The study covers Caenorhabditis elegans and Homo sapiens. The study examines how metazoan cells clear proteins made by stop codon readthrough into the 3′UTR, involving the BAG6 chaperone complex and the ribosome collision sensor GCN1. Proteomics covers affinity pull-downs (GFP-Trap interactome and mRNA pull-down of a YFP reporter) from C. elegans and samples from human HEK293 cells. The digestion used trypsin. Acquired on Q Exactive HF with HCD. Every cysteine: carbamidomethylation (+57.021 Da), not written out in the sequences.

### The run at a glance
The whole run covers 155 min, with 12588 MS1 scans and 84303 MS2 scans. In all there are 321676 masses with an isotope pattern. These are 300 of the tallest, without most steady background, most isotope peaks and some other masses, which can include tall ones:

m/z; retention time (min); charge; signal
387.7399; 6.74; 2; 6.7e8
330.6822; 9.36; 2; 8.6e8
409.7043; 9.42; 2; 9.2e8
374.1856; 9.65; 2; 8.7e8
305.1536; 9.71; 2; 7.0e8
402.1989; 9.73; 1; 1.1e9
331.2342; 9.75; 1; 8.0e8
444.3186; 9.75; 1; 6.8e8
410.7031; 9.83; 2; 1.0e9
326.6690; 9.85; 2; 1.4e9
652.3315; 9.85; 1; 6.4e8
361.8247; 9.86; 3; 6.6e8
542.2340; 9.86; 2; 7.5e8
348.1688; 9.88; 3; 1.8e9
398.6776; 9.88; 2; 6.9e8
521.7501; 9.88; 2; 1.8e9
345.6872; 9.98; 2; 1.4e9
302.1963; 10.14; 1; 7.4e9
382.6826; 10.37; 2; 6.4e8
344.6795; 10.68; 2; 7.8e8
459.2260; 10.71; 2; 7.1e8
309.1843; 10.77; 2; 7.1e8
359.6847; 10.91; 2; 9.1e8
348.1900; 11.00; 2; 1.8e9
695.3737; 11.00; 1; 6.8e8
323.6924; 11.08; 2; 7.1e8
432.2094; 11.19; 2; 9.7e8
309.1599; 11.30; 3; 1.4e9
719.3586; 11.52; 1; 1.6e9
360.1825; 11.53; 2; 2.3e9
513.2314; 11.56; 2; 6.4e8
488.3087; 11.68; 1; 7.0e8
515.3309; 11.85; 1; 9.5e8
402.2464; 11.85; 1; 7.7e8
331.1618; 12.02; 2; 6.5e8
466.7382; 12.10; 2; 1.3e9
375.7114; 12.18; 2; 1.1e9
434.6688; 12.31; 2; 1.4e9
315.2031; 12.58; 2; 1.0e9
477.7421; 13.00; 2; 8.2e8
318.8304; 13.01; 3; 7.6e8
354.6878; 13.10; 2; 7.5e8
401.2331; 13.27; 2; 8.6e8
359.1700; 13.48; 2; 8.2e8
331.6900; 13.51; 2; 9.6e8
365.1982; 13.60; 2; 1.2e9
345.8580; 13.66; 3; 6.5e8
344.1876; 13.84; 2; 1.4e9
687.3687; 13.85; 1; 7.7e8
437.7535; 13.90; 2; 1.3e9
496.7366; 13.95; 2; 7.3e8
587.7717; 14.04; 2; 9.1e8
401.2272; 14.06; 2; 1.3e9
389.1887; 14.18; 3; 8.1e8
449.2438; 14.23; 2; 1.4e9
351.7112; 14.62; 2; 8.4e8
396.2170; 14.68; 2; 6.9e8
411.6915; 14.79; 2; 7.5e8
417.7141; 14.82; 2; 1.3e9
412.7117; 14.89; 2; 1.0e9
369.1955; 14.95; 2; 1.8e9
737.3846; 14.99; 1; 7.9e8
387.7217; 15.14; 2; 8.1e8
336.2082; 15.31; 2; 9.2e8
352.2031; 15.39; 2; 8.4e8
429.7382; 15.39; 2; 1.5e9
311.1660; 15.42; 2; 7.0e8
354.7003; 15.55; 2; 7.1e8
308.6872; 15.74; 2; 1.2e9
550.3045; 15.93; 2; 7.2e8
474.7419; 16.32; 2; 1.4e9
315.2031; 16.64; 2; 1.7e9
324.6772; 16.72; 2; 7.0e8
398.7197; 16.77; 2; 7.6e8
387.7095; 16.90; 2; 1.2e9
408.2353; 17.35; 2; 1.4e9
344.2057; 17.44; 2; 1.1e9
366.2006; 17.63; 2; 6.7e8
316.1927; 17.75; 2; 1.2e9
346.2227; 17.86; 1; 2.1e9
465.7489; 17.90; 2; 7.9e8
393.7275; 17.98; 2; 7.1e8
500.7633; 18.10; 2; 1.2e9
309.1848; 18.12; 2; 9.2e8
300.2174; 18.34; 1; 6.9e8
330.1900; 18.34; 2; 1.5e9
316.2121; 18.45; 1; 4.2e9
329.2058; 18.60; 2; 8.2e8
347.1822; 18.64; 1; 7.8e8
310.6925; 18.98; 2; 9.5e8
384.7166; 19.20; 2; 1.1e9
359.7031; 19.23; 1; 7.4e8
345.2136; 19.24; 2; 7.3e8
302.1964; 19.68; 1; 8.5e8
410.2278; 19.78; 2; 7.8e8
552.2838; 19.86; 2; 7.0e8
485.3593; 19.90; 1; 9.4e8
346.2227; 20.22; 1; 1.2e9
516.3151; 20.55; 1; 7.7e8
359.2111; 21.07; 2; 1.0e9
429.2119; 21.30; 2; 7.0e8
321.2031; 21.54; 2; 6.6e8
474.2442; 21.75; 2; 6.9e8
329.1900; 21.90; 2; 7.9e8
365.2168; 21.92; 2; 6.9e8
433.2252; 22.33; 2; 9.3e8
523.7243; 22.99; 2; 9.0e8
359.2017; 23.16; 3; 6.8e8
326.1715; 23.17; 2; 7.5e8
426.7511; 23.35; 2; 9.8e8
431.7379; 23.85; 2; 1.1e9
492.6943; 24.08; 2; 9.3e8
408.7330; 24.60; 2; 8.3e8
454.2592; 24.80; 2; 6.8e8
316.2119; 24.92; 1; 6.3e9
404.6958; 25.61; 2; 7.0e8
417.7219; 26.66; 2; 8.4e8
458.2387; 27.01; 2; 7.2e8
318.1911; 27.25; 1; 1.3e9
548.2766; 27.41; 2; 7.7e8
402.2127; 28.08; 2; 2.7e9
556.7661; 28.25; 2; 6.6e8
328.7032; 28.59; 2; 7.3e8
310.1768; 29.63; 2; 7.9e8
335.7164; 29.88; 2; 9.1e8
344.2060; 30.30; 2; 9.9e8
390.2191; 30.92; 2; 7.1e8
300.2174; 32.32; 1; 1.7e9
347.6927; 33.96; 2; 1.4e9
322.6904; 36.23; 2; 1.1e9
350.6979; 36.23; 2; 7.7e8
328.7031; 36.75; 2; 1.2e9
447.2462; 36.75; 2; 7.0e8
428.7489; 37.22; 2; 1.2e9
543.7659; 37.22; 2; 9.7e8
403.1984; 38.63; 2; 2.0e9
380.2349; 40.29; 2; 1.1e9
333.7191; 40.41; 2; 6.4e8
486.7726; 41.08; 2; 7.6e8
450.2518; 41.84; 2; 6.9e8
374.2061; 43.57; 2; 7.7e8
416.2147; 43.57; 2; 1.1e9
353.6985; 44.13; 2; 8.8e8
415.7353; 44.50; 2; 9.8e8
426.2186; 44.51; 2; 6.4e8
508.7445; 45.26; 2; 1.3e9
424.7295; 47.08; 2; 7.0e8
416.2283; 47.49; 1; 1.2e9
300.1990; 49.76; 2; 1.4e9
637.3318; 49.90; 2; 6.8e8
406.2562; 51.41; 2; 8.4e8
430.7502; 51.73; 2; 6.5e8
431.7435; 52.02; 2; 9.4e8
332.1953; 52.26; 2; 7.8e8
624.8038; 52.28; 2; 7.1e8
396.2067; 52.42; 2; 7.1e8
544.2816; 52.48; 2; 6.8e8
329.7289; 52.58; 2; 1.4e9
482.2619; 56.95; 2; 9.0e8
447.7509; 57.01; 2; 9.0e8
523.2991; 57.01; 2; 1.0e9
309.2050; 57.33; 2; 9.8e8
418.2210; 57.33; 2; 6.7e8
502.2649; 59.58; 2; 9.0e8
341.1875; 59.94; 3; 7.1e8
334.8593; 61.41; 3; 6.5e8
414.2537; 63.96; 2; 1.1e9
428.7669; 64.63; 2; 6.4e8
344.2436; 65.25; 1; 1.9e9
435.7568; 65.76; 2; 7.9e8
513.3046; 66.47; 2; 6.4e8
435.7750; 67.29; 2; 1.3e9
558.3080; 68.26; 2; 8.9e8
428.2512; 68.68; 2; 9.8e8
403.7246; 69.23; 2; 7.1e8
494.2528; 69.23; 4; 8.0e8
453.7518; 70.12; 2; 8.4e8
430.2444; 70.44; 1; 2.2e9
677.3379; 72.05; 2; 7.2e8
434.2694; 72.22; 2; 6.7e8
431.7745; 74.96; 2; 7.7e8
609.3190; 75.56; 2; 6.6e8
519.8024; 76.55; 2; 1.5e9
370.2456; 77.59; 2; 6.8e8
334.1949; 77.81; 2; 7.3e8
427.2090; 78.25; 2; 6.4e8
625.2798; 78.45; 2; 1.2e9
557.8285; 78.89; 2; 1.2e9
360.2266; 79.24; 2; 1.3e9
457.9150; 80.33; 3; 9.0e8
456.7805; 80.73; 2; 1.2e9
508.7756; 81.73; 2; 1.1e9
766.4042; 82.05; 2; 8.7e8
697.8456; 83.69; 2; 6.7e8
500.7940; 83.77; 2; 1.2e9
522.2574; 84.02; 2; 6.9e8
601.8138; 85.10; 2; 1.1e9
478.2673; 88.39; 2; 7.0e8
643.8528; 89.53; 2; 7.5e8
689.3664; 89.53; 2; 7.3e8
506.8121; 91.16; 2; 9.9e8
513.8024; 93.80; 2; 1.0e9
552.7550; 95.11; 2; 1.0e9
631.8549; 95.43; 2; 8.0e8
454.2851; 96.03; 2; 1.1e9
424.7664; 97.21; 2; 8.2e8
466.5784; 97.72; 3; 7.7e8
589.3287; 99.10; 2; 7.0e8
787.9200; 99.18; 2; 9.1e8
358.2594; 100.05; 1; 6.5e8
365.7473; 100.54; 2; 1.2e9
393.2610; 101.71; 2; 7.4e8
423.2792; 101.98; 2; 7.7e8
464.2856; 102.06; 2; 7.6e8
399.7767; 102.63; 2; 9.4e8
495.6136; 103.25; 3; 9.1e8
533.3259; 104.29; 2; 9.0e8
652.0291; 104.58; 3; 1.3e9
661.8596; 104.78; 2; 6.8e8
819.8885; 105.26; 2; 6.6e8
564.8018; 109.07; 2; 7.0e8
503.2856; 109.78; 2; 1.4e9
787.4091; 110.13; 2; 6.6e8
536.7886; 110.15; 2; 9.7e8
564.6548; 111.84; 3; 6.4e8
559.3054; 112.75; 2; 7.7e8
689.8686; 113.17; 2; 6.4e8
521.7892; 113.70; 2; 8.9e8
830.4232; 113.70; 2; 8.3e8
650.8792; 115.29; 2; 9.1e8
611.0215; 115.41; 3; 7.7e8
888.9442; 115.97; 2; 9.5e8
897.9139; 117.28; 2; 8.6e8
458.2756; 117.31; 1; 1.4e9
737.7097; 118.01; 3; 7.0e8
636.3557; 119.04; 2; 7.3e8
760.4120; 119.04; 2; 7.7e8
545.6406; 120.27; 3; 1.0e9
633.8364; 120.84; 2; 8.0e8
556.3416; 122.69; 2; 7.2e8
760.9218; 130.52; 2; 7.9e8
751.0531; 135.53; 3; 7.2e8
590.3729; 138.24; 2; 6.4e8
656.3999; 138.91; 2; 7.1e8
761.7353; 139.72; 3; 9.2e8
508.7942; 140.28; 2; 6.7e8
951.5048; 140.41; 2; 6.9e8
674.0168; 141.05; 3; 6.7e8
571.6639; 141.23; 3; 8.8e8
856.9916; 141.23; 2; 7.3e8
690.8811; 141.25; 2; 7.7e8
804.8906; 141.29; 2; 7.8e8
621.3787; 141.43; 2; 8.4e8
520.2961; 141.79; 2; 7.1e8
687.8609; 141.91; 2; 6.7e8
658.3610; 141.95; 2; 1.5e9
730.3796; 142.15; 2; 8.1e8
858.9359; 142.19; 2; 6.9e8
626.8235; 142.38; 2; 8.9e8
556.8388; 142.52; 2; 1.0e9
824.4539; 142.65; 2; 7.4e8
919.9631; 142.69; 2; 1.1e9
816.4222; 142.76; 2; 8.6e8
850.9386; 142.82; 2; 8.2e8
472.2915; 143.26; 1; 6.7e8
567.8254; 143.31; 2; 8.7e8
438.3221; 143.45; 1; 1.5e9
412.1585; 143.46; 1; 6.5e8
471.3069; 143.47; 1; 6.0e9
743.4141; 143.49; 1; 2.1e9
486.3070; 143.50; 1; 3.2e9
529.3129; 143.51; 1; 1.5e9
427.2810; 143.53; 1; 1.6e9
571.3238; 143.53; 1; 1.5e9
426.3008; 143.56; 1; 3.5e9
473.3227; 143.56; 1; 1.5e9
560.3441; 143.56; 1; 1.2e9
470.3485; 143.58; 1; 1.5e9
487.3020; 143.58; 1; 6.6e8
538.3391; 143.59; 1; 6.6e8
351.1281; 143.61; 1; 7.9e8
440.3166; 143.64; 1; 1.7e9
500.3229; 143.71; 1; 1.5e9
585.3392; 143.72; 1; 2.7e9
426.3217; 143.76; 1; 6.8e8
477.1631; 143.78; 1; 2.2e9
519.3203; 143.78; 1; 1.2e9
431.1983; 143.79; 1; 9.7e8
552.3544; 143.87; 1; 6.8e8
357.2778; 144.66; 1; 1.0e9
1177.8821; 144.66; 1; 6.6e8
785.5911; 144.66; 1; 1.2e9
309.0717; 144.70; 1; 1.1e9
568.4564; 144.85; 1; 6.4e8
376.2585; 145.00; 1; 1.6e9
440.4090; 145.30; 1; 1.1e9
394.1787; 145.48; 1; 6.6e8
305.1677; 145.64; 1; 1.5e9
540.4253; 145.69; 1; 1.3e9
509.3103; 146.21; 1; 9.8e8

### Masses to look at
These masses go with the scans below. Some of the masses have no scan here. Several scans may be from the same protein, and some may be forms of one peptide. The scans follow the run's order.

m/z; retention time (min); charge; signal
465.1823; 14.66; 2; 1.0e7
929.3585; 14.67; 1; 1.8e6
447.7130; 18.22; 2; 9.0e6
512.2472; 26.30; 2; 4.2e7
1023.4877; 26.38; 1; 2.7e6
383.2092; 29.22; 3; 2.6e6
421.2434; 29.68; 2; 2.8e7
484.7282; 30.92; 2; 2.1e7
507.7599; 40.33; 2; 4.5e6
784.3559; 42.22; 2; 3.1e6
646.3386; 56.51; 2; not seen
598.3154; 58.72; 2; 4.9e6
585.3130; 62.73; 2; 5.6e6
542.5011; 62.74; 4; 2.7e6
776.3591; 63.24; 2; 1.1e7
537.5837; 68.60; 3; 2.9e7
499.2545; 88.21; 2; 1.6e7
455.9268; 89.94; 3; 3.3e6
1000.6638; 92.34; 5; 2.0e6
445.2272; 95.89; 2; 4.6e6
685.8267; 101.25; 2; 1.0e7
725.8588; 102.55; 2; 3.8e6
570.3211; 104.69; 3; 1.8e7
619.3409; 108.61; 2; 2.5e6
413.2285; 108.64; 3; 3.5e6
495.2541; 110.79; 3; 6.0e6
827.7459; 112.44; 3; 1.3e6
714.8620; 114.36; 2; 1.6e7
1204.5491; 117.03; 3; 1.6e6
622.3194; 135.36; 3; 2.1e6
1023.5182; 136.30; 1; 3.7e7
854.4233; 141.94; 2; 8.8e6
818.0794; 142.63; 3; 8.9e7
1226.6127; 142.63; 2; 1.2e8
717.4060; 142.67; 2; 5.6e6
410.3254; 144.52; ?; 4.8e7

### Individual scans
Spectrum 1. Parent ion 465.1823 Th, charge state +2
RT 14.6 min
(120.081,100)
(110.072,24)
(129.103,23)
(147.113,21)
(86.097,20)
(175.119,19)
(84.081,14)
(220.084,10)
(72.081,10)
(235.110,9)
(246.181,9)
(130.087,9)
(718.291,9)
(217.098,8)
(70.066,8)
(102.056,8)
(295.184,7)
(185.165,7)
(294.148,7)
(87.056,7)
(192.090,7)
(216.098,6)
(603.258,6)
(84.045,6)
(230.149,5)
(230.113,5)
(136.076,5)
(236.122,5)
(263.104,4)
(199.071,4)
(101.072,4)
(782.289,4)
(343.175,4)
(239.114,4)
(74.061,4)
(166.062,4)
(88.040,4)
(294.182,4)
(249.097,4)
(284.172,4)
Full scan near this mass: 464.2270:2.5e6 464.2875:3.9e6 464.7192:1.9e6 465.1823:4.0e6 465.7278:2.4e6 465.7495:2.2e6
Fragment assignments: {"120.081": "Imm-F", "129.103": "y1-H2O", "147.113": "y1", "84.081": "Imm-K-NH3", "235.110": "a2", "130.087": "y1-NH3", "718.291": "y6-CH4SO", "102.056": "Imm-E", "294.148": "y2", "603.258": "y5-CH4SO", "84.045": "Imm-E-H2O", "230.149": "y2-CH4SO", "263.104": "b2", "782.289": "y6", "88.040": "Imm-D"}
Candidate peptides: {"FDDEEM[Oxidation]K": "98%"}

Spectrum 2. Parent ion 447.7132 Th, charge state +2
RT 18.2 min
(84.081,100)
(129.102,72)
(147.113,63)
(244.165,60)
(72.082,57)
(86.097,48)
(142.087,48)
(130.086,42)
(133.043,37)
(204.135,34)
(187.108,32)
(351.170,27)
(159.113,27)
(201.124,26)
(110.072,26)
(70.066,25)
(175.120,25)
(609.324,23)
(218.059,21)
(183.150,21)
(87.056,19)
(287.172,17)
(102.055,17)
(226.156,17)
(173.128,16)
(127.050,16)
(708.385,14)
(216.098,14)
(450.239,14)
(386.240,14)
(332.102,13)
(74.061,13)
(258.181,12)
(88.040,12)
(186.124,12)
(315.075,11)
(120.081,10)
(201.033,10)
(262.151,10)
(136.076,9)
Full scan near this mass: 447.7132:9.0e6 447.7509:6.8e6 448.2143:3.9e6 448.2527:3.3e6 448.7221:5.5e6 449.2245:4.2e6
Fragment assignments: {"84.081": "Imm-K-NH3", "129.102": "y1-H2O", "147.113": "y1", "72.082": "Imm-V", "86.097": "Imm-L/I", "130.086": "y1-NH3", "133.043": "a1", "204.135": "y2", "187.108": "y2-NH3", "351.170": "y3", "218.059": "b2", "87.056": "Imm-N", "287.172": "y3-CH4SO", "450.239": "y4", "386.240": "y4-CH4SO", "332.102": "b3", "186.124": "y2-H2O", "315.075": "b3-NH3"}
Candidate peptides: {"CGNLVM[Oxidation]GK": "99%"}

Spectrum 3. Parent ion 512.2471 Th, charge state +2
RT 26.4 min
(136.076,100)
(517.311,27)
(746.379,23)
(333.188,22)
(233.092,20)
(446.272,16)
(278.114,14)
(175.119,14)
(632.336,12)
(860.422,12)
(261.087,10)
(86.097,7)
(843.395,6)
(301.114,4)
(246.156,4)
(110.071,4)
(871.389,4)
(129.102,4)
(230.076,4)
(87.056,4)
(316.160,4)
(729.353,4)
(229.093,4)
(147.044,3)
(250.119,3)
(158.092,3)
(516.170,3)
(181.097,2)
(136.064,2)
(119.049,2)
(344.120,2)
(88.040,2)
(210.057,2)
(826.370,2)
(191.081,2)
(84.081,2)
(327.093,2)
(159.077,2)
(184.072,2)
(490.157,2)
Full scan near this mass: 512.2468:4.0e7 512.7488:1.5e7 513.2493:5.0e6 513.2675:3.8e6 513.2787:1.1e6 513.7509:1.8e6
Fragment assignments: {"136.076": "Imm-Y", "746.379": "y6", "278.114": "b2", "175.119": "y1", "632.336": "y5", "860.422": "y7", "261.087": "b2-NH3", "843.395": "y7-NH3", "87.056": "Imm-N", "729.353": "y6-NH3", "229.093": "NN internal", "250.119": "a2", "158.092": "y1-NH3", "84.081": "Imm-K-NH3"}
Candidate peptides: {"YNNEKAER": "95%"}

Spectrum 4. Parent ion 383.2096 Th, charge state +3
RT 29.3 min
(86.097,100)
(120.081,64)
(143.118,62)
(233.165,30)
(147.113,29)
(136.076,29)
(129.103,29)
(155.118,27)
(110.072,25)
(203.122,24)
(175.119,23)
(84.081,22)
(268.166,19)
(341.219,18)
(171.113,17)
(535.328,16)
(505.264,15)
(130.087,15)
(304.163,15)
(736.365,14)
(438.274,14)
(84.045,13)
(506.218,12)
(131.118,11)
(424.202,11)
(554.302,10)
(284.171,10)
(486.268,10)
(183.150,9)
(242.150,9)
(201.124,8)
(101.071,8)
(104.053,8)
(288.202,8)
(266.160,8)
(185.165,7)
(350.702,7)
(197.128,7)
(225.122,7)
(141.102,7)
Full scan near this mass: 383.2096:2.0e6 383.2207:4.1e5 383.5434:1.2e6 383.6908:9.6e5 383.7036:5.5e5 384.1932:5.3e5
Fragment assignments: {"86.097": "Imm-L/I", "143.118": "a2", "147.113": "y1", "136.076": "Imm-Y", "129.103": "y1-H2O", "110.072": "Imm-H", "84.081": "Imm-K-NH3", "341.219": "VIQ internal", "171.113": "b2", "130.087": "y1-NH3", "736.365": "y6", "84.045": "Imm-Q-NH3", "424.202": "y7-NH3^2", "284.171": "y2", "486.268": "y4", "242.150": "IQ internal", "101.071": "Imm-Q", "266.160": "y2-H2O"}
Candidate peptides: {"AVIQSYTTHK": "99%"}

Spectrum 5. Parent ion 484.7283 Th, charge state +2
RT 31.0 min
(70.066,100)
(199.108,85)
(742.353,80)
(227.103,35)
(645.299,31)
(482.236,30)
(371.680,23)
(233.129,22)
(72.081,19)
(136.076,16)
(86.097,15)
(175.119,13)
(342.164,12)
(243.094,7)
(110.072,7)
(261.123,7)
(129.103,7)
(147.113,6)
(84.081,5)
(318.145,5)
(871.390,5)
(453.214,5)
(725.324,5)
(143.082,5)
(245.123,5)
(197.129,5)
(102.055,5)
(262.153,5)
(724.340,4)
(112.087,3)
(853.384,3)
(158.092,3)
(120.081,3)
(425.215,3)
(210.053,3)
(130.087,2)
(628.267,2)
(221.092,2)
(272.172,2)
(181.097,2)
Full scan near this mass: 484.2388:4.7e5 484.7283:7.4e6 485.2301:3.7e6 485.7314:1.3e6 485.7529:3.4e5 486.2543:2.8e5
Fragment assignments: {"70.066": "Imm-P", "199.108": "a2", "742.353": "y6", "227.103": "b2", "645.299": "y5", "482.236": "y4", "371.680": "y6^2", "233.129": "PY-CO internal", "136.076": "Imm-Y", "175.119": "y1", "261.123": "PY internal", "318.145": "PYG internal", "871.390": "y7", "725.324": "y6-NH3", "245.123": "y2-NH3", "102.055": "Imm-E", "262.153": "y2", "724.340": "y6-H2O", "112.087": "Imm-R-NH3", "853.384": "y7-H2O", "158.092": "y1-NH3", "425.215": "y3", "628.267": "y5-NH3", "221.092": "YG internal"}
Candidate peptides: {"PEPYGYSR": "99%"}

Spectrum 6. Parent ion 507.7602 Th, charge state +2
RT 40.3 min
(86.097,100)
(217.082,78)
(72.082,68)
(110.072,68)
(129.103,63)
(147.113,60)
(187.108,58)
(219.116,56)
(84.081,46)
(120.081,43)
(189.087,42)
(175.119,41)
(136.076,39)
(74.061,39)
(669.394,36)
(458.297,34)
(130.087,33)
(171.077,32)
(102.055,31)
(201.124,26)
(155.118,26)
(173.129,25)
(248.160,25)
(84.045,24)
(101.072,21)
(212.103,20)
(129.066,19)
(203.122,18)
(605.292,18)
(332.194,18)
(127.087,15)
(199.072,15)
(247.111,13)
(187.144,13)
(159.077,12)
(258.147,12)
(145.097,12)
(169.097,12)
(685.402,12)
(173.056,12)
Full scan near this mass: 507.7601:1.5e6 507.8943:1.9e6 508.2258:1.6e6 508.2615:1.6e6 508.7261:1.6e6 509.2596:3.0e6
Fragment assignments: {"86.097": "Imm-L/I", "217.082": "b2", "129.103": "y1-H2O", "147.113": "y1", "84.081": "Imm-K-NH3", "189.087": "a2", "74.061": "a1", "669.394": "y6", "458.297": "y4", "130.087": "y1-NH3", "102.055": "Imm-E", "248.160": "y2", "84.045": "Imm-E-H2O", "199.072": "b2-H2O"}
Candidate peptides: {"TDEPNPLTK": "99%"}

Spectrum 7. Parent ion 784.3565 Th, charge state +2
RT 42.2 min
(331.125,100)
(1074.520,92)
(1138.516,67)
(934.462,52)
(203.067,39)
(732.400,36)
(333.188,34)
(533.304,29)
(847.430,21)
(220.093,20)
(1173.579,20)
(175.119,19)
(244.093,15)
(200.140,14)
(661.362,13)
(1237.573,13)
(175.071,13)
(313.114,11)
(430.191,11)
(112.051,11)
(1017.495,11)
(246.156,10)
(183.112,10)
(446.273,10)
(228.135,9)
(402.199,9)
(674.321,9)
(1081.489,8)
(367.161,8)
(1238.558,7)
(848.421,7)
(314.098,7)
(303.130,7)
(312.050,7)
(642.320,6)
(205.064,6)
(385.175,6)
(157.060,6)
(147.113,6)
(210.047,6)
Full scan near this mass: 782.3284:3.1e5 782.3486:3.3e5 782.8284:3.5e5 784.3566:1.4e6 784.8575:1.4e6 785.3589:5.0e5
Fragment assignments: {"331.125": "b3", "1074.520": "y11-CH4SO", "1138.516": "y11", "934.462": "y9", "203.067": "b2", "732.400": "y7", "333.188": "y3", "533.304": "y5", "847.430": "y8", "1173.579": "y12-CH4SO", "175.119": "y1", "244.093": "DQ internal", "200.140": "QV-CO internal", "661.362": "y6", "1237.573": "y12", "175.071": "a2", "313.114": "b3-H2O", "430.191": "b4", "1017.495": "y10-CH4SO", "246.156": "y2", "446.273": "y4", "228.135": "QV internal", "402.199": "a4", "674.321": "y13-H2O^2", "1081.489": "y10", "314.098": "b3-NH3", "303.130": "a3", "205.064": "GM[Oxidation] internal"}
Candidate peptides: {"SDQVGM[Oxidation]SDAQSLSAR": "99%"}

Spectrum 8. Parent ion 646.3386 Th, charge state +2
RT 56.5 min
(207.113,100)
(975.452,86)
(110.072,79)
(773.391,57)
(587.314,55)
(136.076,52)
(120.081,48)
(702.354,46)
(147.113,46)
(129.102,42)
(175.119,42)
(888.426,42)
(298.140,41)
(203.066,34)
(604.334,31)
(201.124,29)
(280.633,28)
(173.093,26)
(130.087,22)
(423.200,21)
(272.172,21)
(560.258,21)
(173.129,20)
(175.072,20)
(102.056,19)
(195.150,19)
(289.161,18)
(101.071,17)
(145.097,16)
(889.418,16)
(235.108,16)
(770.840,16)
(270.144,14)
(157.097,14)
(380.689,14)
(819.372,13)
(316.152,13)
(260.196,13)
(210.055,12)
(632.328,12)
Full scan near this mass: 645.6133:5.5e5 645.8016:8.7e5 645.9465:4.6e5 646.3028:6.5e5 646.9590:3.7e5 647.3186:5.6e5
Fragment assignments: {"587.314": "y6", "120.081": "Imm-F", "147.113": "y1", "129.102": "y1-H2O", "173.093": "b2", "130.087": "y1-NH3", "101.071": "Imm-Q", "145.097": "a2"}
Candidate peptides: {"TASFQAVPTNAGK": "90%"}
Further peaks fit a co-eluting peptide: DSISDAGNELNR (2+, m/z 645.80): y1 175.119, b2 203.066, y2 289.161, b3 316.152, y6 702.354, y7 773.391, y9 975.452

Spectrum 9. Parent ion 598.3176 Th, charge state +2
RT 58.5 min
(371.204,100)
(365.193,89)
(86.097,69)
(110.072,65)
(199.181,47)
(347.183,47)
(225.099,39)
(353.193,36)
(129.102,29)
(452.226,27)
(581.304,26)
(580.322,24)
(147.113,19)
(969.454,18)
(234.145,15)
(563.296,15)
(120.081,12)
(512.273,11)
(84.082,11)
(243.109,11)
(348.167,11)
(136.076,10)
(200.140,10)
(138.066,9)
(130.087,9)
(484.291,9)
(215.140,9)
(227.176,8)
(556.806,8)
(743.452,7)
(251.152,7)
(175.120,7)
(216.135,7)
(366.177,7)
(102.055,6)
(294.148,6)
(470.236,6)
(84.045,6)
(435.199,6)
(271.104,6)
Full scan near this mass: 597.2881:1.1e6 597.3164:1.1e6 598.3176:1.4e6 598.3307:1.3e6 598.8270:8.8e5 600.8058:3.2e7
Fragment assignments: {"86.097": "Imm-L/I", "199.181": "a2", "129.102": "y1-H2O", "147.113": "y1", "969.454": "y8", "512.273": "y4", "84.082": "Imm-K-NH3", "136.076": "Imm-Y", "130.087": "y1-NH3", "227.176": "b2", "102.055": "Imm-E", "84.045": "Imm-E-H2O"}
Candidate peptides: {"LIEDNVTYTK": "90%"}

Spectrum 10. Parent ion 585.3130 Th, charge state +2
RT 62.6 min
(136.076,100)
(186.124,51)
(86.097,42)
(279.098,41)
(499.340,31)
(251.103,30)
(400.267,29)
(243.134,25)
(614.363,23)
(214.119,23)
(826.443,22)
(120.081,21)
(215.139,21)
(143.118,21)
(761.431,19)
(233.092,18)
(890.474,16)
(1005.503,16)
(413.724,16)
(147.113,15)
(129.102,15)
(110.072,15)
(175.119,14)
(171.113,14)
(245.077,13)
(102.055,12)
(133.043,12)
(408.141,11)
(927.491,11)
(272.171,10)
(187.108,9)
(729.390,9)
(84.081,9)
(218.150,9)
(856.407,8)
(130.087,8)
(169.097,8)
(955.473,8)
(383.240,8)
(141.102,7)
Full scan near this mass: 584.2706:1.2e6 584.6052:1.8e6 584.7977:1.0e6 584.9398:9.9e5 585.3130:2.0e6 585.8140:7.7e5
Fragment assignments: {"86.097": "Imm-L/I", "243.134": "b2", "826.443": "y7", "215.139": "a2", "413.724": "y7^2", "175.119": "y1", "102.055": "Imm-E", "927.491": "y8", "729.390": "y6"}
Candidate peptides: {"IETPTENPIR": "90%"}

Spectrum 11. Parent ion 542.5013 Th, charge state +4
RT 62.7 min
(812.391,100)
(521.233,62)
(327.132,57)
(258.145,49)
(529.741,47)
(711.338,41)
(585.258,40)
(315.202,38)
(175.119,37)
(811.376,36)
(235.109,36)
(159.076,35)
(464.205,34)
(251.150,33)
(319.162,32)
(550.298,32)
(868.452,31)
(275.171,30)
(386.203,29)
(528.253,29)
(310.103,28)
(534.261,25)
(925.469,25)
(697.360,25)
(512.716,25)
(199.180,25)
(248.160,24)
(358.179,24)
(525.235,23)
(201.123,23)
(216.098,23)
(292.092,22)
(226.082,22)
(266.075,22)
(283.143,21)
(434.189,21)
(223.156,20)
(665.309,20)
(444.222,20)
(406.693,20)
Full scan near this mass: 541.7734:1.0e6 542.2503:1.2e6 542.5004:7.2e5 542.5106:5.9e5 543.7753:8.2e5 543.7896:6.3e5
Fragment assignments: {"521.233": "b8^2", "258.145": "y2-NH3", "585.258": "b9^2", "464.205": "b7^2", "550.298": "y4", "275.171": "y2", "386.203": "y3-NH3", "528.253": "b4", "697.360": "y5", "512.716": "b8-NH3^2", "665.309": "b5", "406.693": "b6^2"}
Candidate peptides: {"QRQDHFDNQNADFFQQK via the M+1 peak": "99%"}

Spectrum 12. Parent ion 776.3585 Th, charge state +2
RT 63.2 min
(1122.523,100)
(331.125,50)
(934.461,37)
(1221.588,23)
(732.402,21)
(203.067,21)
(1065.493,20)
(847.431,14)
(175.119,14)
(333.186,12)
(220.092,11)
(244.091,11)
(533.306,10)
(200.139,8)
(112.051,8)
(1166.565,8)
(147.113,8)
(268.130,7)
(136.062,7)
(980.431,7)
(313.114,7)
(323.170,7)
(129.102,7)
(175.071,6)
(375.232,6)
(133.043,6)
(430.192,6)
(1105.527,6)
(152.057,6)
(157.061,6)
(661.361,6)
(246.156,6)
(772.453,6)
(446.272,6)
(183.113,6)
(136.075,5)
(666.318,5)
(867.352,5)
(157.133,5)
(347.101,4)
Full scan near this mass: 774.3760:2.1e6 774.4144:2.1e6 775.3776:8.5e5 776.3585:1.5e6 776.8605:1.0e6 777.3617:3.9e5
Relative to scan 7, the neutral mass is about 16.00 Da lighter. The peaks in common include scan 7's y2, y3, y4, y5, y6, y7, y8 and y9. Moved by the same mass: scan 7's y10 to 1065.493, y11 to 1122.523, y12 to 1221.588.
Fragment assignments: {"1122.523": "y11", "331.125": "b3", "934.461": "y9", "1221.588": "y12", "732.402": "y7", "203.067": "b2", "1065.493": "y10", "847.431": "y8", "175.119": "y1", "333.186": "y3", "244.091": "DQ internal", "533.306": "y5", "313.114": "b3-H2O", "175.071": "a2", "430.192": "b4", "661.361": "y6", "246.156": "y2", "446.272": "y4", "666.318": "y13-H2O^2"}
Candidate peptides: {"SDQVGMSDAQSLSAR": "99%"}

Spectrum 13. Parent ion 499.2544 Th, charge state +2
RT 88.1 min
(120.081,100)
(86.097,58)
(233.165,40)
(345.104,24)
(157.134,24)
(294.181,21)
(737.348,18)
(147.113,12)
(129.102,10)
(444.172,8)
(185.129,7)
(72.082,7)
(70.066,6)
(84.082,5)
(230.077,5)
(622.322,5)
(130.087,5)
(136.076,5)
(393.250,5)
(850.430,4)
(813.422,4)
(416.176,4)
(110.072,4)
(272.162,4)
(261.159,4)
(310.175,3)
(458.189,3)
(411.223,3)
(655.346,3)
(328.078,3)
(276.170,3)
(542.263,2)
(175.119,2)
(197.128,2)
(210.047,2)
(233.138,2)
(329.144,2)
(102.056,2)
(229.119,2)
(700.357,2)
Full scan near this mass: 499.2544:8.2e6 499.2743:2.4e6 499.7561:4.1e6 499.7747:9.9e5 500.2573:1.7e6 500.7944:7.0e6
Fragment assignments: no assignments
Candidate peptides: not identified

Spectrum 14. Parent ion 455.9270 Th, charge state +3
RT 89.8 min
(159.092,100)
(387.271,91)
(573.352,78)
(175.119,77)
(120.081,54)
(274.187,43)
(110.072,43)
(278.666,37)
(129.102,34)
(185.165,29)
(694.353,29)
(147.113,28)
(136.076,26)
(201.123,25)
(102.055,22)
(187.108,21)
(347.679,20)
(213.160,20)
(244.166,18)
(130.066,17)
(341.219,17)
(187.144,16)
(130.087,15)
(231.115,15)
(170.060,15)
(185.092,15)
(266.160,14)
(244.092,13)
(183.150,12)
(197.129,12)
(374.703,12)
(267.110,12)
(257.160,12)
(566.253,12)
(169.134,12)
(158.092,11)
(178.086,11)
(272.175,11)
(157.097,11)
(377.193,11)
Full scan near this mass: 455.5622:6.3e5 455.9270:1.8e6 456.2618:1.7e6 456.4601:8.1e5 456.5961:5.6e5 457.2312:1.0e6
Fragment assignments: {"159.092": "Imm-W", "387.271": "y3", "573.352": "y4", "175.119": "y1", "274.187": "y2", "110.072": "Imm-H", "278.666": "y4-NH3^2", "185.165": "LV-CO internal", "694.353": "b6", "102.055": "Imm-E", "347.679": "b6^2", "213.160": "LV internal", "266.160": "b2", "267.110": "HE internal", "257.160": "y2-NH3", "158.092": "y1-NH3", "377.193": "b3-H2O"}
Candidate peptides: {"KHELADVWLVR": "99%"}

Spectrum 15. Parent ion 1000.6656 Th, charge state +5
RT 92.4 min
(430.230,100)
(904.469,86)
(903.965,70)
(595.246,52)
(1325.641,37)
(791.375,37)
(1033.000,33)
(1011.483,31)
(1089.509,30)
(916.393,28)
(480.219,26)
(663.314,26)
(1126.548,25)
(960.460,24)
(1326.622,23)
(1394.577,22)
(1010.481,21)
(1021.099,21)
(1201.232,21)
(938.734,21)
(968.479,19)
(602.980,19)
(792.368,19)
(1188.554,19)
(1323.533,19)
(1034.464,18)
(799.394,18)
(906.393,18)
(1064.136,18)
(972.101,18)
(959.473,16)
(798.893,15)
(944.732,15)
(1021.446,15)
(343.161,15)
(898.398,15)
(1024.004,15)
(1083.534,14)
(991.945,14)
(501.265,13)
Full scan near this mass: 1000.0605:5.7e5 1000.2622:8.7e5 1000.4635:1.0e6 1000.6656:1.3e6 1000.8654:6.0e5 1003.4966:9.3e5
Fragment assignments: no assignments
Candidate peptides: unknown

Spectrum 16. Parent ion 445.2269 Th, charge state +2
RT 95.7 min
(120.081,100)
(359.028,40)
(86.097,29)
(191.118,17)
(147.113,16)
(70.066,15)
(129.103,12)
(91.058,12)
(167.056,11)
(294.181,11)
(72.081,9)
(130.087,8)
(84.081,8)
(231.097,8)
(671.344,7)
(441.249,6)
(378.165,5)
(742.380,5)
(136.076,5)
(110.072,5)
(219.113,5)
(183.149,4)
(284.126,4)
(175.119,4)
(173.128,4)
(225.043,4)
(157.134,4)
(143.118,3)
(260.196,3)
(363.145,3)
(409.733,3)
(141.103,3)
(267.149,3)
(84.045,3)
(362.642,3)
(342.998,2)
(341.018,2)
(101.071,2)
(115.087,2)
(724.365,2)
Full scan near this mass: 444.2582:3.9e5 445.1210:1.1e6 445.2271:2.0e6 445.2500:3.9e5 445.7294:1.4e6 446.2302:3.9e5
Fragment assignments: {"120.081": "Imm-F", "191.118": "a2", "147.113": "y1", "129.103": "y1-H2O", "294.181": "y2", "130.087": "y1-NH3", "84.081": "Imm-K-NH3", "231.097": "TE internal", "671.344": "y5", "441.249": "y3", "378.165": "TEF internal", "742.380": "y6", "219.113": "b2", "84.045": "Imm-E-H2O", "724.365": "y6-H2O"}
Candidate peptides: {"FATEFFK": "99%"}

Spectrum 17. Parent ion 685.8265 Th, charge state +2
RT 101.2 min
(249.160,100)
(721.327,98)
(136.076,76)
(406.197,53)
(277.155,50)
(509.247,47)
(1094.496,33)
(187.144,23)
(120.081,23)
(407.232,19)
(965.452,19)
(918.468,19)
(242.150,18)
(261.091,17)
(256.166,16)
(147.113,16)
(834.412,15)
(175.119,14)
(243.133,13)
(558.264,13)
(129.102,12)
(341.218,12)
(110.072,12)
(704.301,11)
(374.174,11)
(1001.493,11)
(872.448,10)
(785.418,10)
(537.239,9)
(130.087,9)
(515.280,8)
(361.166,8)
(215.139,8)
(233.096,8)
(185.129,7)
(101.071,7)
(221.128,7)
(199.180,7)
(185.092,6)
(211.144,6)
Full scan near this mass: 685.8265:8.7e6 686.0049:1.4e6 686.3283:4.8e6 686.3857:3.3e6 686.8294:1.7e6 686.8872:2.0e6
Fragment assignments: {"249.160": "a2", "721.327": "y6", "136.076": "Imm-Y", "406.197": "b3", "277.155": "b2", "509.247": "y4", "1094.496": "y9", "965.452": "y8", "261.091": "EM internal", "834.412": "y7", "243.133": "IE internal", "704.301": "y6-NH3", "374.174": "IEM internal", "537.239": "b4", "361.166": "y6^2", "215.139": "IE-CO internal", "233.096": "EM-CO internal", "211.144": "IP internal"}
Candidate peptides: {"YIEMIPDNGRY": "99%"}

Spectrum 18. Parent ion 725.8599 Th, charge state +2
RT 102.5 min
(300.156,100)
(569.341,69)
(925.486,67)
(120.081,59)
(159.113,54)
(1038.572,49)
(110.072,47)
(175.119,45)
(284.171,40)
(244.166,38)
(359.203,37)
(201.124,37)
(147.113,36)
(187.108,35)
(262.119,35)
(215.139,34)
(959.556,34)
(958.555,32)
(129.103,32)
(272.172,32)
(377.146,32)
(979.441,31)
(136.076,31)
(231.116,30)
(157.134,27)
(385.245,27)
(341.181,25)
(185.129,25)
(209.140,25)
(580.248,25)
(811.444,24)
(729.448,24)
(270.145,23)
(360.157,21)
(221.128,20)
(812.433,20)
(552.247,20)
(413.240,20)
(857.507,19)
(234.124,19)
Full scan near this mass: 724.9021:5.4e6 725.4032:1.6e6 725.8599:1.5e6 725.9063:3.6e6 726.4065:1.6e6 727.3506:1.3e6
Fragment assignments: {"159.113": "a2", "147.113": "y1", "187.108": "b2", "129.103": "y1-H2O", "979.441": "y8", "341.181": "b4-H2O", "270.145": "b3-H2O"}
Candidate peptides: {"SVTAITNDMEELK": "90%"}
Further peaks fit a co-eluting peptide: LADILNNQPISPR (2+, m/z 725.91): y1 175.119, b2 185.129, y2 272.172, b3 300.156, y3 359.203, b4 413.240, y5 569.341, y7 811.444, y8 925.486, y9 1038.572

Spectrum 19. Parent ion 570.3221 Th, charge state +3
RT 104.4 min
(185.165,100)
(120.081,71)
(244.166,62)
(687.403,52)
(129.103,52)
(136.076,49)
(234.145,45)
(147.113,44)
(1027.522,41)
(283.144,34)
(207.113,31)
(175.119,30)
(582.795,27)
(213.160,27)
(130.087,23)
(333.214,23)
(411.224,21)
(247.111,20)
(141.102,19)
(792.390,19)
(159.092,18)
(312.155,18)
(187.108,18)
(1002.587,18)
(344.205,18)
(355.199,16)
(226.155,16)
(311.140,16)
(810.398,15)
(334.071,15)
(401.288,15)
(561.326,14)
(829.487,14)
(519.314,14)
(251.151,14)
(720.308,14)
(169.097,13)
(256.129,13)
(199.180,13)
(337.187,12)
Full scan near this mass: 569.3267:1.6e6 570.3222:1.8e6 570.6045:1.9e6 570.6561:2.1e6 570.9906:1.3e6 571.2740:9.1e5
Fragment assignments: {"185.165": "a2", "687.403": "y7", "129.103": "y1-H2O", "234.145": "y2", "147.113": "y1", "213.160": "b2", "130.087": "y1-NH3", "333.214": "y3", "1002.587": "y10", "344.205": "y7^2", "355.199": "PASV internal", "519.314": "y5", "256.129": "PAS internal"}
Candidate peptides: {"VLEDLHTTIPASVVSK": "90%"}

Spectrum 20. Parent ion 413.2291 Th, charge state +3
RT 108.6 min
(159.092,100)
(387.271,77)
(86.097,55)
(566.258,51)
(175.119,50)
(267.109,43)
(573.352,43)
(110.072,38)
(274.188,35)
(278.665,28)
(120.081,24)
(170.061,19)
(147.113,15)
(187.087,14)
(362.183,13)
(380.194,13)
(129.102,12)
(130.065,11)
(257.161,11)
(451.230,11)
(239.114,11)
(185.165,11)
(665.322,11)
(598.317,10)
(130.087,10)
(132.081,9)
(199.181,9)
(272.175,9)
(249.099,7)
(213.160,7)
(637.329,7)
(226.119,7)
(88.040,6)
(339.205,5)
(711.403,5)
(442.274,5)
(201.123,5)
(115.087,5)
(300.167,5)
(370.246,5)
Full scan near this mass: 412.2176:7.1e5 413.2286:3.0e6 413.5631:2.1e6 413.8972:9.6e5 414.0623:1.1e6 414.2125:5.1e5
Relative to scan 14, this peptide measures about 128.09 Da lighter. Shared peaks include that scan's y1, y2, y3 and y4. Moved by the same mass: that scan's b6 to 566.258 (b5 here).
Fragment assignments: {"159.092": "Imm-W", "387.271": "y3", "86.097": "Imm-L/I", "566.258": "b5", "175.119": "y1", "267.109": "b2", "573.352": "y4", "110.072": "Imm-H", "274.188": "y2", "278.665": "y4-NH3^2", "362.183": "b3-H2O", "380.194": "b3", "257.161": "y2-NH3", "451.230": "b4", "239.114": "a2", "185.165": "LV-CO internal", "665.322": "b6", "249.099": "b2-H2O", "213.160": "LV internal", "637.329": "a6", "226.119": "b4^2", "88.040": "Imm-D", "370.246": "y3-NH3"}
Candidate peptides: {"HELADVWLVR": "99%"}

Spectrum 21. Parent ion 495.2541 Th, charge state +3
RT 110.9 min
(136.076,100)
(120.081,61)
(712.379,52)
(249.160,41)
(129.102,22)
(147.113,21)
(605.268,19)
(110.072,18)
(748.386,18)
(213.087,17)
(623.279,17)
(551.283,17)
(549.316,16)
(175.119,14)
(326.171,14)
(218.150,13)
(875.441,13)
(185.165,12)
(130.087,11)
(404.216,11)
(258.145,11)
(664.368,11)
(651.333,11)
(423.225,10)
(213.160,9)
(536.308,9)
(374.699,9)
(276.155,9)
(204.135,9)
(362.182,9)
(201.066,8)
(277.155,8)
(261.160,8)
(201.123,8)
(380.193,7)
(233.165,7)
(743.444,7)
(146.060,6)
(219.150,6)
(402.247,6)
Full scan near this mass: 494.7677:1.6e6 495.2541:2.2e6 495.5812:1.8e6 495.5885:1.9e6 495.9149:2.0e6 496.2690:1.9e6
Fragment assignments: {"120.081": "Imm-F", "129.102": "y1-H2O", "147.113": "y1", "605.268": "b5-H2O", "110.072": "Imm-H", "748.386": "y6", "623.279": "b5", "326.171": "y5^2", "130.087": "y1-NH3", "258.145": "y2-H2O", "651.333": "y5", "423.225": "y3", "536.308": "y4", "374.699": "y6^2", "276.155": "y2", "362.182": "b3-H2O", "380.193": "b3"}
Candidate peptides: {"ELHENLPDLFEK": "99%"}

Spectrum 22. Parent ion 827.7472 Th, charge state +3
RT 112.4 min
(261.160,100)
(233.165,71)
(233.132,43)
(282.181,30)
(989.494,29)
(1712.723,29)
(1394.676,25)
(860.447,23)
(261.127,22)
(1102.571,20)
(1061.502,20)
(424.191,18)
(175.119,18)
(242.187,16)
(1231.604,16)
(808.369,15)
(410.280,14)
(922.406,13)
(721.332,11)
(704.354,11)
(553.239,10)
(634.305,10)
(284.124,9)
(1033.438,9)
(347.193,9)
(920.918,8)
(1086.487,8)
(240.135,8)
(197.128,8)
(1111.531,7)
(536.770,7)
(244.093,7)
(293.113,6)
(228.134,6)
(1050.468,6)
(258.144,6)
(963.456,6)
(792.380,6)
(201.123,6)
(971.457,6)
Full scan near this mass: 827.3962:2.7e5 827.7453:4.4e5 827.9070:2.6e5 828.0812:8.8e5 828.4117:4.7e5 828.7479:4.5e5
Fragment assignments: {"261.160": "b2", "233.165": "a2", "282.181": "PAL internal", "1712.723": "y16", "1061.502": "y20^2", "242.187": "LK internal", "808.369": "y8", "922.406": "y9", "721.332": "y7", "634.305": "y6", "1033.438": "y10-NH3", "347.193": "y3", "920.918": "y17^2", "197.128": "VP internal", "244.093": "DQ internal", "1050.468": "y10", "258.144": "y2-H2O"}
Candidate peptides: {"IFVPALKPTSDFDQNSSGTEAEK": "90%"}

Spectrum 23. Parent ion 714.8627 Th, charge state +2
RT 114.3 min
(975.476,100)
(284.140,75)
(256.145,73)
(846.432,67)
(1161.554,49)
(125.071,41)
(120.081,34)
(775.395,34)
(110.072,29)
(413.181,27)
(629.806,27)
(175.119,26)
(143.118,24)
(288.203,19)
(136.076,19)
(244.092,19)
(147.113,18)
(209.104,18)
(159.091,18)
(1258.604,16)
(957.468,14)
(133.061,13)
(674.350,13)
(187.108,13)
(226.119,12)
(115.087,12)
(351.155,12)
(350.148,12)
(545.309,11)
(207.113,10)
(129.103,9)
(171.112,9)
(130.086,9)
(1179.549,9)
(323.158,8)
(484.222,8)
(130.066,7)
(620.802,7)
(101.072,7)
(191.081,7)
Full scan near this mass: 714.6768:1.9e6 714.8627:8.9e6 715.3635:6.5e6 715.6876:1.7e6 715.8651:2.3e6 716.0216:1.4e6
Fragment assignments: {"975.476": "y8", "284.140": "PW internal", "256.145": "PW-CO internal", "846.432": "y7", "1161.554": "y9", "775.395": "y6", "413.181": "PWE internal", "629.806": "y10^2", "175.119": "y1", "143.118": "a2", "288.203": "y2", "159.091": "Imm-W", "1258.604": "y10", "957.468": "y8-H2O", "674.350": "y5", "545.309": "y4", "171.112": "b2", "484.222": "PWEA internal", "620.802": "y10-H2O^2", "101.072": "Imm-Q"}
Candidate peptides: {"GLPWEATEQELR": "99%"}

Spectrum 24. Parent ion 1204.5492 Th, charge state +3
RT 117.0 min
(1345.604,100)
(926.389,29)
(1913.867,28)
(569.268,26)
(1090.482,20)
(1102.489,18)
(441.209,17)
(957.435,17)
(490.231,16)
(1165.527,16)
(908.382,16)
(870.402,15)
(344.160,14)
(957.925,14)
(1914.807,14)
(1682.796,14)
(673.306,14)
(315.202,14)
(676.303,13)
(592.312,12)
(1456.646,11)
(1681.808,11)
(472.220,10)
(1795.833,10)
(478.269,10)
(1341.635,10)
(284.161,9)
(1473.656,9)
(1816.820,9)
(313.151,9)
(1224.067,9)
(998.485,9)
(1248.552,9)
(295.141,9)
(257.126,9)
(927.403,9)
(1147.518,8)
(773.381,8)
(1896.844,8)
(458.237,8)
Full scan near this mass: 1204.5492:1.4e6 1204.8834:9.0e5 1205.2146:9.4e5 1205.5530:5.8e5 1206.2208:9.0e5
Fragment assignments: {"1345.604": "y12", "926.389": "b8", "1913.867": "y17", "569.268": "PSQQQ internal", "1090.482": "y9", "441.209": "PSQQ internal", "957.435": "y17^2", "490.231": "PYTQ internal", "1165.527": "b11", "908.382": "b8-H2O", "870.402": "y7", "673.306": "y12^2", "315.202": "y3", "592.312": "y5", "1456.646": "y13-NH3", "1795.833": "b17", "478.269": "y4", "284.161": "PVS internal", "1473.656": "y13", "1816.820": "y16", "313.151": "PSQ internal", "1224.067": "y22^2", "1248.552": "y11", "295.141": "PSQ-H2O internal", "257.126": "QQ internal", "1147.518": "b11-H2O", "1896.844": "y17-NH3"}
Candidate peptides: {"ASYDPYTQPAAPVSSYPSQQQPSAGYYDNYAPK": "90%"}

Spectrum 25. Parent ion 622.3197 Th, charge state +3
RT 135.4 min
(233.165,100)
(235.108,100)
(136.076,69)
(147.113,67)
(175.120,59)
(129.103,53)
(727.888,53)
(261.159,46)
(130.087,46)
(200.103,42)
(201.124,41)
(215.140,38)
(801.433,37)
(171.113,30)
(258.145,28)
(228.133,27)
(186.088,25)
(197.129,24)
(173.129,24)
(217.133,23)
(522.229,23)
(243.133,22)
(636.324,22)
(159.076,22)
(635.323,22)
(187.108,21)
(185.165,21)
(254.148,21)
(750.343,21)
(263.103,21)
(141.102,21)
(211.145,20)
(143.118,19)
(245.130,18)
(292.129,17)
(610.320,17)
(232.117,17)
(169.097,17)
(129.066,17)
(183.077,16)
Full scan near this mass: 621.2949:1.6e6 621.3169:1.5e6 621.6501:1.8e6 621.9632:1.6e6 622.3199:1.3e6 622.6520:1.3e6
Fragment assignments: {"235.108": "a2", "175.120": "y1", "727.888": "y13^2", "801.433": "y14^2", "263.103": "b2"}
Candidate peptides: {"DFFGNNGIESLEIPRR via the M+1 peak": "60%"}

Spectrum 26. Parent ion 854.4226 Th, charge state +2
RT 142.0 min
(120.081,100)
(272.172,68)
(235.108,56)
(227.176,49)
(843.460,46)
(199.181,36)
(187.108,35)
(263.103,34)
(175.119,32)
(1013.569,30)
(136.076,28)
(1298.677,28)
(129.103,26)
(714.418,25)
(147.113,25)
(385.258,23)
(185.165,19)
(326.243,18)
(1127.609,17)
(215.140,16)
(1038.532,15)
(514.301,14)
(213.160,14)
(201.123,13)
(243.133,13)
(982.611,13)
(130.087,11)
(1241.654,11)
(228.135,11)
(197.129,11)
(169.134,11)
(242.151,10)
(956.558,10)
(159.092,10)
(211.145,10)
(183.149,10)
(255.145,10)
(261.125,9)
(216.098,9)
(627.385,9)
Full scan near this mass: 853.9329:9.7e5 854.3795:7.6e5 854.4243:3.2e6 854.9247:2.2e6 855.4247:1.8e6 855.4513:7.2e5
Fragment assignments: {"120.081": "Imm-F", "272.172": "y2", "235.108": "a2", "843.460": "y7", "263.103": "b2", "175.119": "y1", "1013.569": "y9", "1298.677": "y12", "714.418": "y6", "385.258": "y3", "1127.609": "y10", "215.140": "IE-CO internal", "514.301": "y4", "201.123": "SL internal", "243.133": "IE internal", "1241.654": "y11", "211.145": "IP internal", "183.149": "IP-CO internal", "255.145": "y2-NH3", "627.385": "y5"}
Candidate peptides: {"DFFGNNGIESLEIPR": "99%"}

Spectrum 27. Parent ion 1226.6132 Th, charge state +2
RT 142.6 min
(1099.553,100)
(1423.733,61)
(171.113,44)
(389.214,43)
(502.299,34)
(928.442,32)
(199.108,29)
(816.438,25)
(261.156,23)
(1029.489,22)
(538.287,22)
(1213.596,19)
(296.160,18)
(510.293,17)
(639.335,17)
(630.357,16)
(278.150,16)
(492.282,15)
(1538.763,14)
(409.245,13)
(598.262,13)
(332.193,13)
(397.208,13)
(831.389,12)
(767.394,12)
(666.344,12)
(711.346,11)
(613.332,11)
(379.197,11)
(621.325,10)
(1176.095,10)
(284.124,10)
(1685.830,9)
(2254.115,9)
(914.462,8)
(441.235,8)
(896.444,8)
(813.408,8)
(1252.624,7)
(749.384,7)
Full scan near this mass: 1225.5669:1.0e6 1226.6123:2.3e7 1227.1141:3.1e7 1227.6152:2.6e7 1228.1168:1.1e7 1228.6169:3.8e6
Fragment assignments: {"1099.553": "y11", "1423.733": "y14", "171.113": "a2", "389.214": "y5", "502.299": "y6", "199.108": "b2", "816.438": "y8", "261.156": "y3", "1029.489": "b9", "538.287": "PPTLE internal", "1213.596": "y12", "296.160": "b3", "510.293": "b5", "639.335": "b6", "630.357": "y7", "278.150": "b3-H2O", "492.282": "b5-H2O", "1538.763": "y15", "409.245": "PPTL internal", "598.262": "PGEWQ internal", "332.193": "y4", "397.208": "b4", "767.394": "b7", "666.344": "PPTLEQ internal", "711.346": "PGEWQL internal", "613.332": "y7-NH3", "379.197": "b4-H2O", "621.325": "b6-H2O", "1176.095": "y22^2", "284.124": "PGE internal", "1685.830": "y16", "2254.115": "y21", "914.462": "b8", "441.235": "PTLE internal", "896.444": "b8-H2O", "749.384": "b7-H2O"}
Candidate peptides: {"TPPTLEQFDPLNPGEWQLGAGGK": "99%"}

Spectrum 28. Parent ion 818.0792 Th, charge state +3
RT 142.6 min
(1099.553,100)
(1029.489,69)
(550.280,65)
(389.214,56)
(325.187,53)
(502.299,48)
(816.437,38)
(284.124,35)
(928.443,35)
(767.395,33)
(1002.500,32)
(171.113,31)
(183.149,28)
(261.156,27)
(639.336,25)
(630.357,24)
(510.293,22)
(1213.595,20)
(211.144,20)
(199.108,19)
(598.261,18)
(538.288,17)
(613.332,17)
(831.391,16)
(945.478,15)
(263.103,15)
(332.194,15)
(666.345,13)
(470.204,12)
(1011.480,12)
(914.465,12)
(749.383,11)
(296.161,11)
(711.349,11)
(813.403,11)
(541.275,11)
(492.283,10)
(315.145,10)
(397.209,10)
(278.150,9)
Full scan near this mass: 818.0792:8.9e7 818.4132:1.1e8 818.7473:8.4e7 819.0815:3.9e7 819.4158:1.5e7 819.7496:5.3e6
Same neutral mass as scan 27, at another charge and at about the same time. The peaks in common include scan 27's y3, y4, y5, y6, y7, y8, y11 and y12.
Fragment assignments: {"1099.553": "y11", "1029.489": "b9", "550.280": "y11^2", "389.214": "y5", "325.187": "PLN internal", "502.299": "y6", "816.437": "y8", "284.124": "PGE internal", "767.395": "b7", "1002.500": "y10", "171.113": "a2", "183.149": "PL-CO internal", "261.156": "y3", "639.336": "b6", "630.357": "y7", "510.293": "b5", "1213.595": "y12", "211.144": "PL internal", "199.108": "b2", "598.261": "PGEWQ internal", "538.288": "PPTLE internal", "613.332": "y7-NH3", "945.478": "y9", "263.103": "FD internal", "332.194": "y4", "666.345": "PPTLEQ internal", "470.204": "PGEW internal", "1011.480": "b9-H2O", "914.465": "b8", "749.383": "b7-H2O", "296.161": "b3", "711.349": "PGEWQL internal", "541.275": "y11-H2O^2", "492.283": "b5-H2O", "315.145": "WQ internal", "397.209": "b4", "278.150": "b3-H2O"}
Candidate peptides: {"TPPTLEQFDPLNPGEWQLGAGGK": "99%"}

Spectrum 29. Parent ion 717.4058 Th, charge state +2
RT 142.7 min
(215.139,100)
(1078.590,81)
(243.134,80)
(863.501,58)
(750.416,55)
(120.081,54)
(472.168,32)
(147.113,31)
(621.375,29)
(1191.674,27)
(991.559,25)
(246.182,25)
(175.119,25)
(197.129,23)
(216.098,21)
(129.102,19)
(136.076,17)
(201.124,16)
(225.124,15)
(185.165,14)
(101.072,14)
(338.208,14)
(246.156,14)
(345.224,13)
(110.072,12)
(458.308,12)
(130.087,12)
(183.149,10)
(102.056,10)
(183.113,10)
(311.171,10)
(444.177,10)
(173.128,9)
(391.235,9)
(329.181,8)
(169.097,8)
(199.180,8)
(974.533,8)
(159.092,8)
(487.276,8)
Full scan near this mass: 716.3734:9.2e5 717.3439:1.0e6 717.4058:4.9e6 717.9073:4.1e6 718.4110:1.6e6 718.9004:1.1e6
Fragment assignments: {"215.139": "a2", "1078.590": "y9", "243.134": "b2", "863.501": "y7", "750.416": "y6", "621.375": "y5", "1191.674": "y10", "991.559": "y8", "175.119": "y1", "216.098": "SQ internal", "136.076": "Imm-Y", "201.124": "LS internal", "225.124": "b2-H2O", "101.072": "Imm-Q", "338.208": "b3-H2O", "246.156": "y2", "345.224": "y3", "458.308": "y4", "102.056": "a1", "183.113": "LS-H2O internal", "311.171": "LSQ-H2O internal", "173.128": "LS-CO internal", "329.181": "LSQ internal", "974.533": "y8-NH3", "487.276": "y8-H2O^2"}
Candidate peptides: {"ELLSQIEYLVAR": "99%"}

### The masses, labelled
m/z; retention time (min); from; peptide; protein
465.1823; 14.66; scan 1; FDDEEM[Oxidation]K; 60S ribosomal export protein NMD3 (Q22792)
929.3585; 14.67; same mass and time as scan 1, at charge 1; FDDEEM[Oxidation]K; 60S ribosomal export protein NMD3 (Q22792)
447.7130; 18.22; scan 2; CGNLVM[Oxidation]GK; kdp-1
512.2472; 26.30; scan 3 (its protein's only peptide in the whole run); YNNEKAER; EIF2AK2 (rests on one peptide)
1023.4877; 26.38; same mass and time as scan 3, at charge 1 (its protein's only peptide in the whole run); YNNEKAER; EIF2AK2 (rests on one peptide)
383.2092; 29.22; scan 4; AVIQSYTTHK; pmk-3
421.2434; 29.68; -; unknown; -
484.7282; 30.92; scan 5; PEPYGYSR; hrpf-1
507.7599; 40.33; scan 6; TDEPNPLTK; tank-1
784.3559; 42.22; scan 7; SDQVGM[Oxidation]SDAQSLSAR; 60S ribosomal export protein NMD3 (Q22792)
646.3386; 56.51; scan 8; TASFQAVPTNAGK; kdp-1
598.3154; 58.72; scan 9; LIEDNVTYTK; tank-1
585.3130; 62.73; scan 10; IETPTENPIR; tank-1
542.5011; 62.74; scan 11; QRQDHFDNQNADFFQQK via the M+1 peak; pcp-3
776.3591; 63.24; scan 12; SDQVGMSDAQSLSAR; 60S ribosomal export protein NMD3 (Q22792)
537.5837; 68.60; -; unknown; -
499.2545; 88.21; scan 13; unknown; -
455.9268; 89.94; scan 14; KHELADVWLVR; 60S ribosomal export protein NMD3 (Q22792)
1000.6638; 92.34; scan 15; unknown; -
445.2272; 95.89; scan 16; FATEFFK; tank-1
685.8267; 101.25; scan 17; YIEMIPDNGRY; hrpf-1
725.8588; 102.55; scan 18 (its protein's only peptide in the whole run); SVTAITNDMEELK; mig-22 (rests on one peptide)
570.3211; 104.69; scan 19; VLEDLHTTIPASVVSK; tank-1
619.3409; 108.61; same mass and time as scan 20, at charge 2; HELADVWLVR; 60S ribosomal export protein NMD3 (Q22792)
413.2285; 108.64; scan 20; HELADVWLVR; 60S ribosomal export protein NMD3 (Q22792)
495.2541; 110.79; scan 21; ELHENLPDLFEK; tank-1
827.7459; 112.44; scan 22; IFVPALKPTSDFDQNSSGTEAEK; tank-1
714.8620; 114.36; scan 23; GLPWEATEQELR; hrpf-1
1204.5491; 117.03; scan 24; ASYDPYTQPAAPVSSYPSQQQPSAGYYDNYAPK; hrpf-1
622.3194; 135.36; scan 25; DFFGNNGIESLEIPRR via the M+1 peak (uncertain); hrpf-1, if the peptide is right
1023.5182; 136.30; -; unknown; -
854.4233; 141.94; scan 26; DFFGNNGIESLEIPR; hrpf-1
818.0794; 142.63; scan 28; TPPTLEQFDPLNPGEWQLGAGGK; kdp-1
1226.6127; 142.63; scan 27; TPPTLEQFDPLNPGEWQLGAGGK; kdp-1
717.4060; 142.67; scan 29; ELLSQIEYLVAR; tank-1
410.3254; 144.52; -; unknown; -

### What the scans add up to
- Scans 1, 7, 12, 14 and 20: 4 peptides of 60S ribosomal export protein NMD3 (CELE_T25G3.3, Q22792). These scans cover residues 337-362 and 494-500 of its 513 residues.
- Scans 2, 8, 27 and 28: 3 peptides of KASH (Klarsicht/ANC-1/Syne Homology) Domain Protein (kdp-1, Q95PZ1). These scans cover residues 18-53 and 64-71 of its 145 residues.
- Scans 5, 17, 23, 24 and 26: 5 peptides of RRM domain-containing protein (hrpf-1, Q9BIB7). These scans cover residues 11-37, 275-307, 452-459 and 539-549 of its 549 residues. Scan 25 may belong here too.
- Scans 6, 9, 10, 16, 19, 21, 22 and 29: 8 peptides of Poly [ADP-ribose] polymerase tankyrase (tank-1, Q9TXQ1). These scans cover residues 186-192, 252-270, 654-665, 805-816, 1235-1257, 1268-1283 and 1414-1423 of its 2276 residues.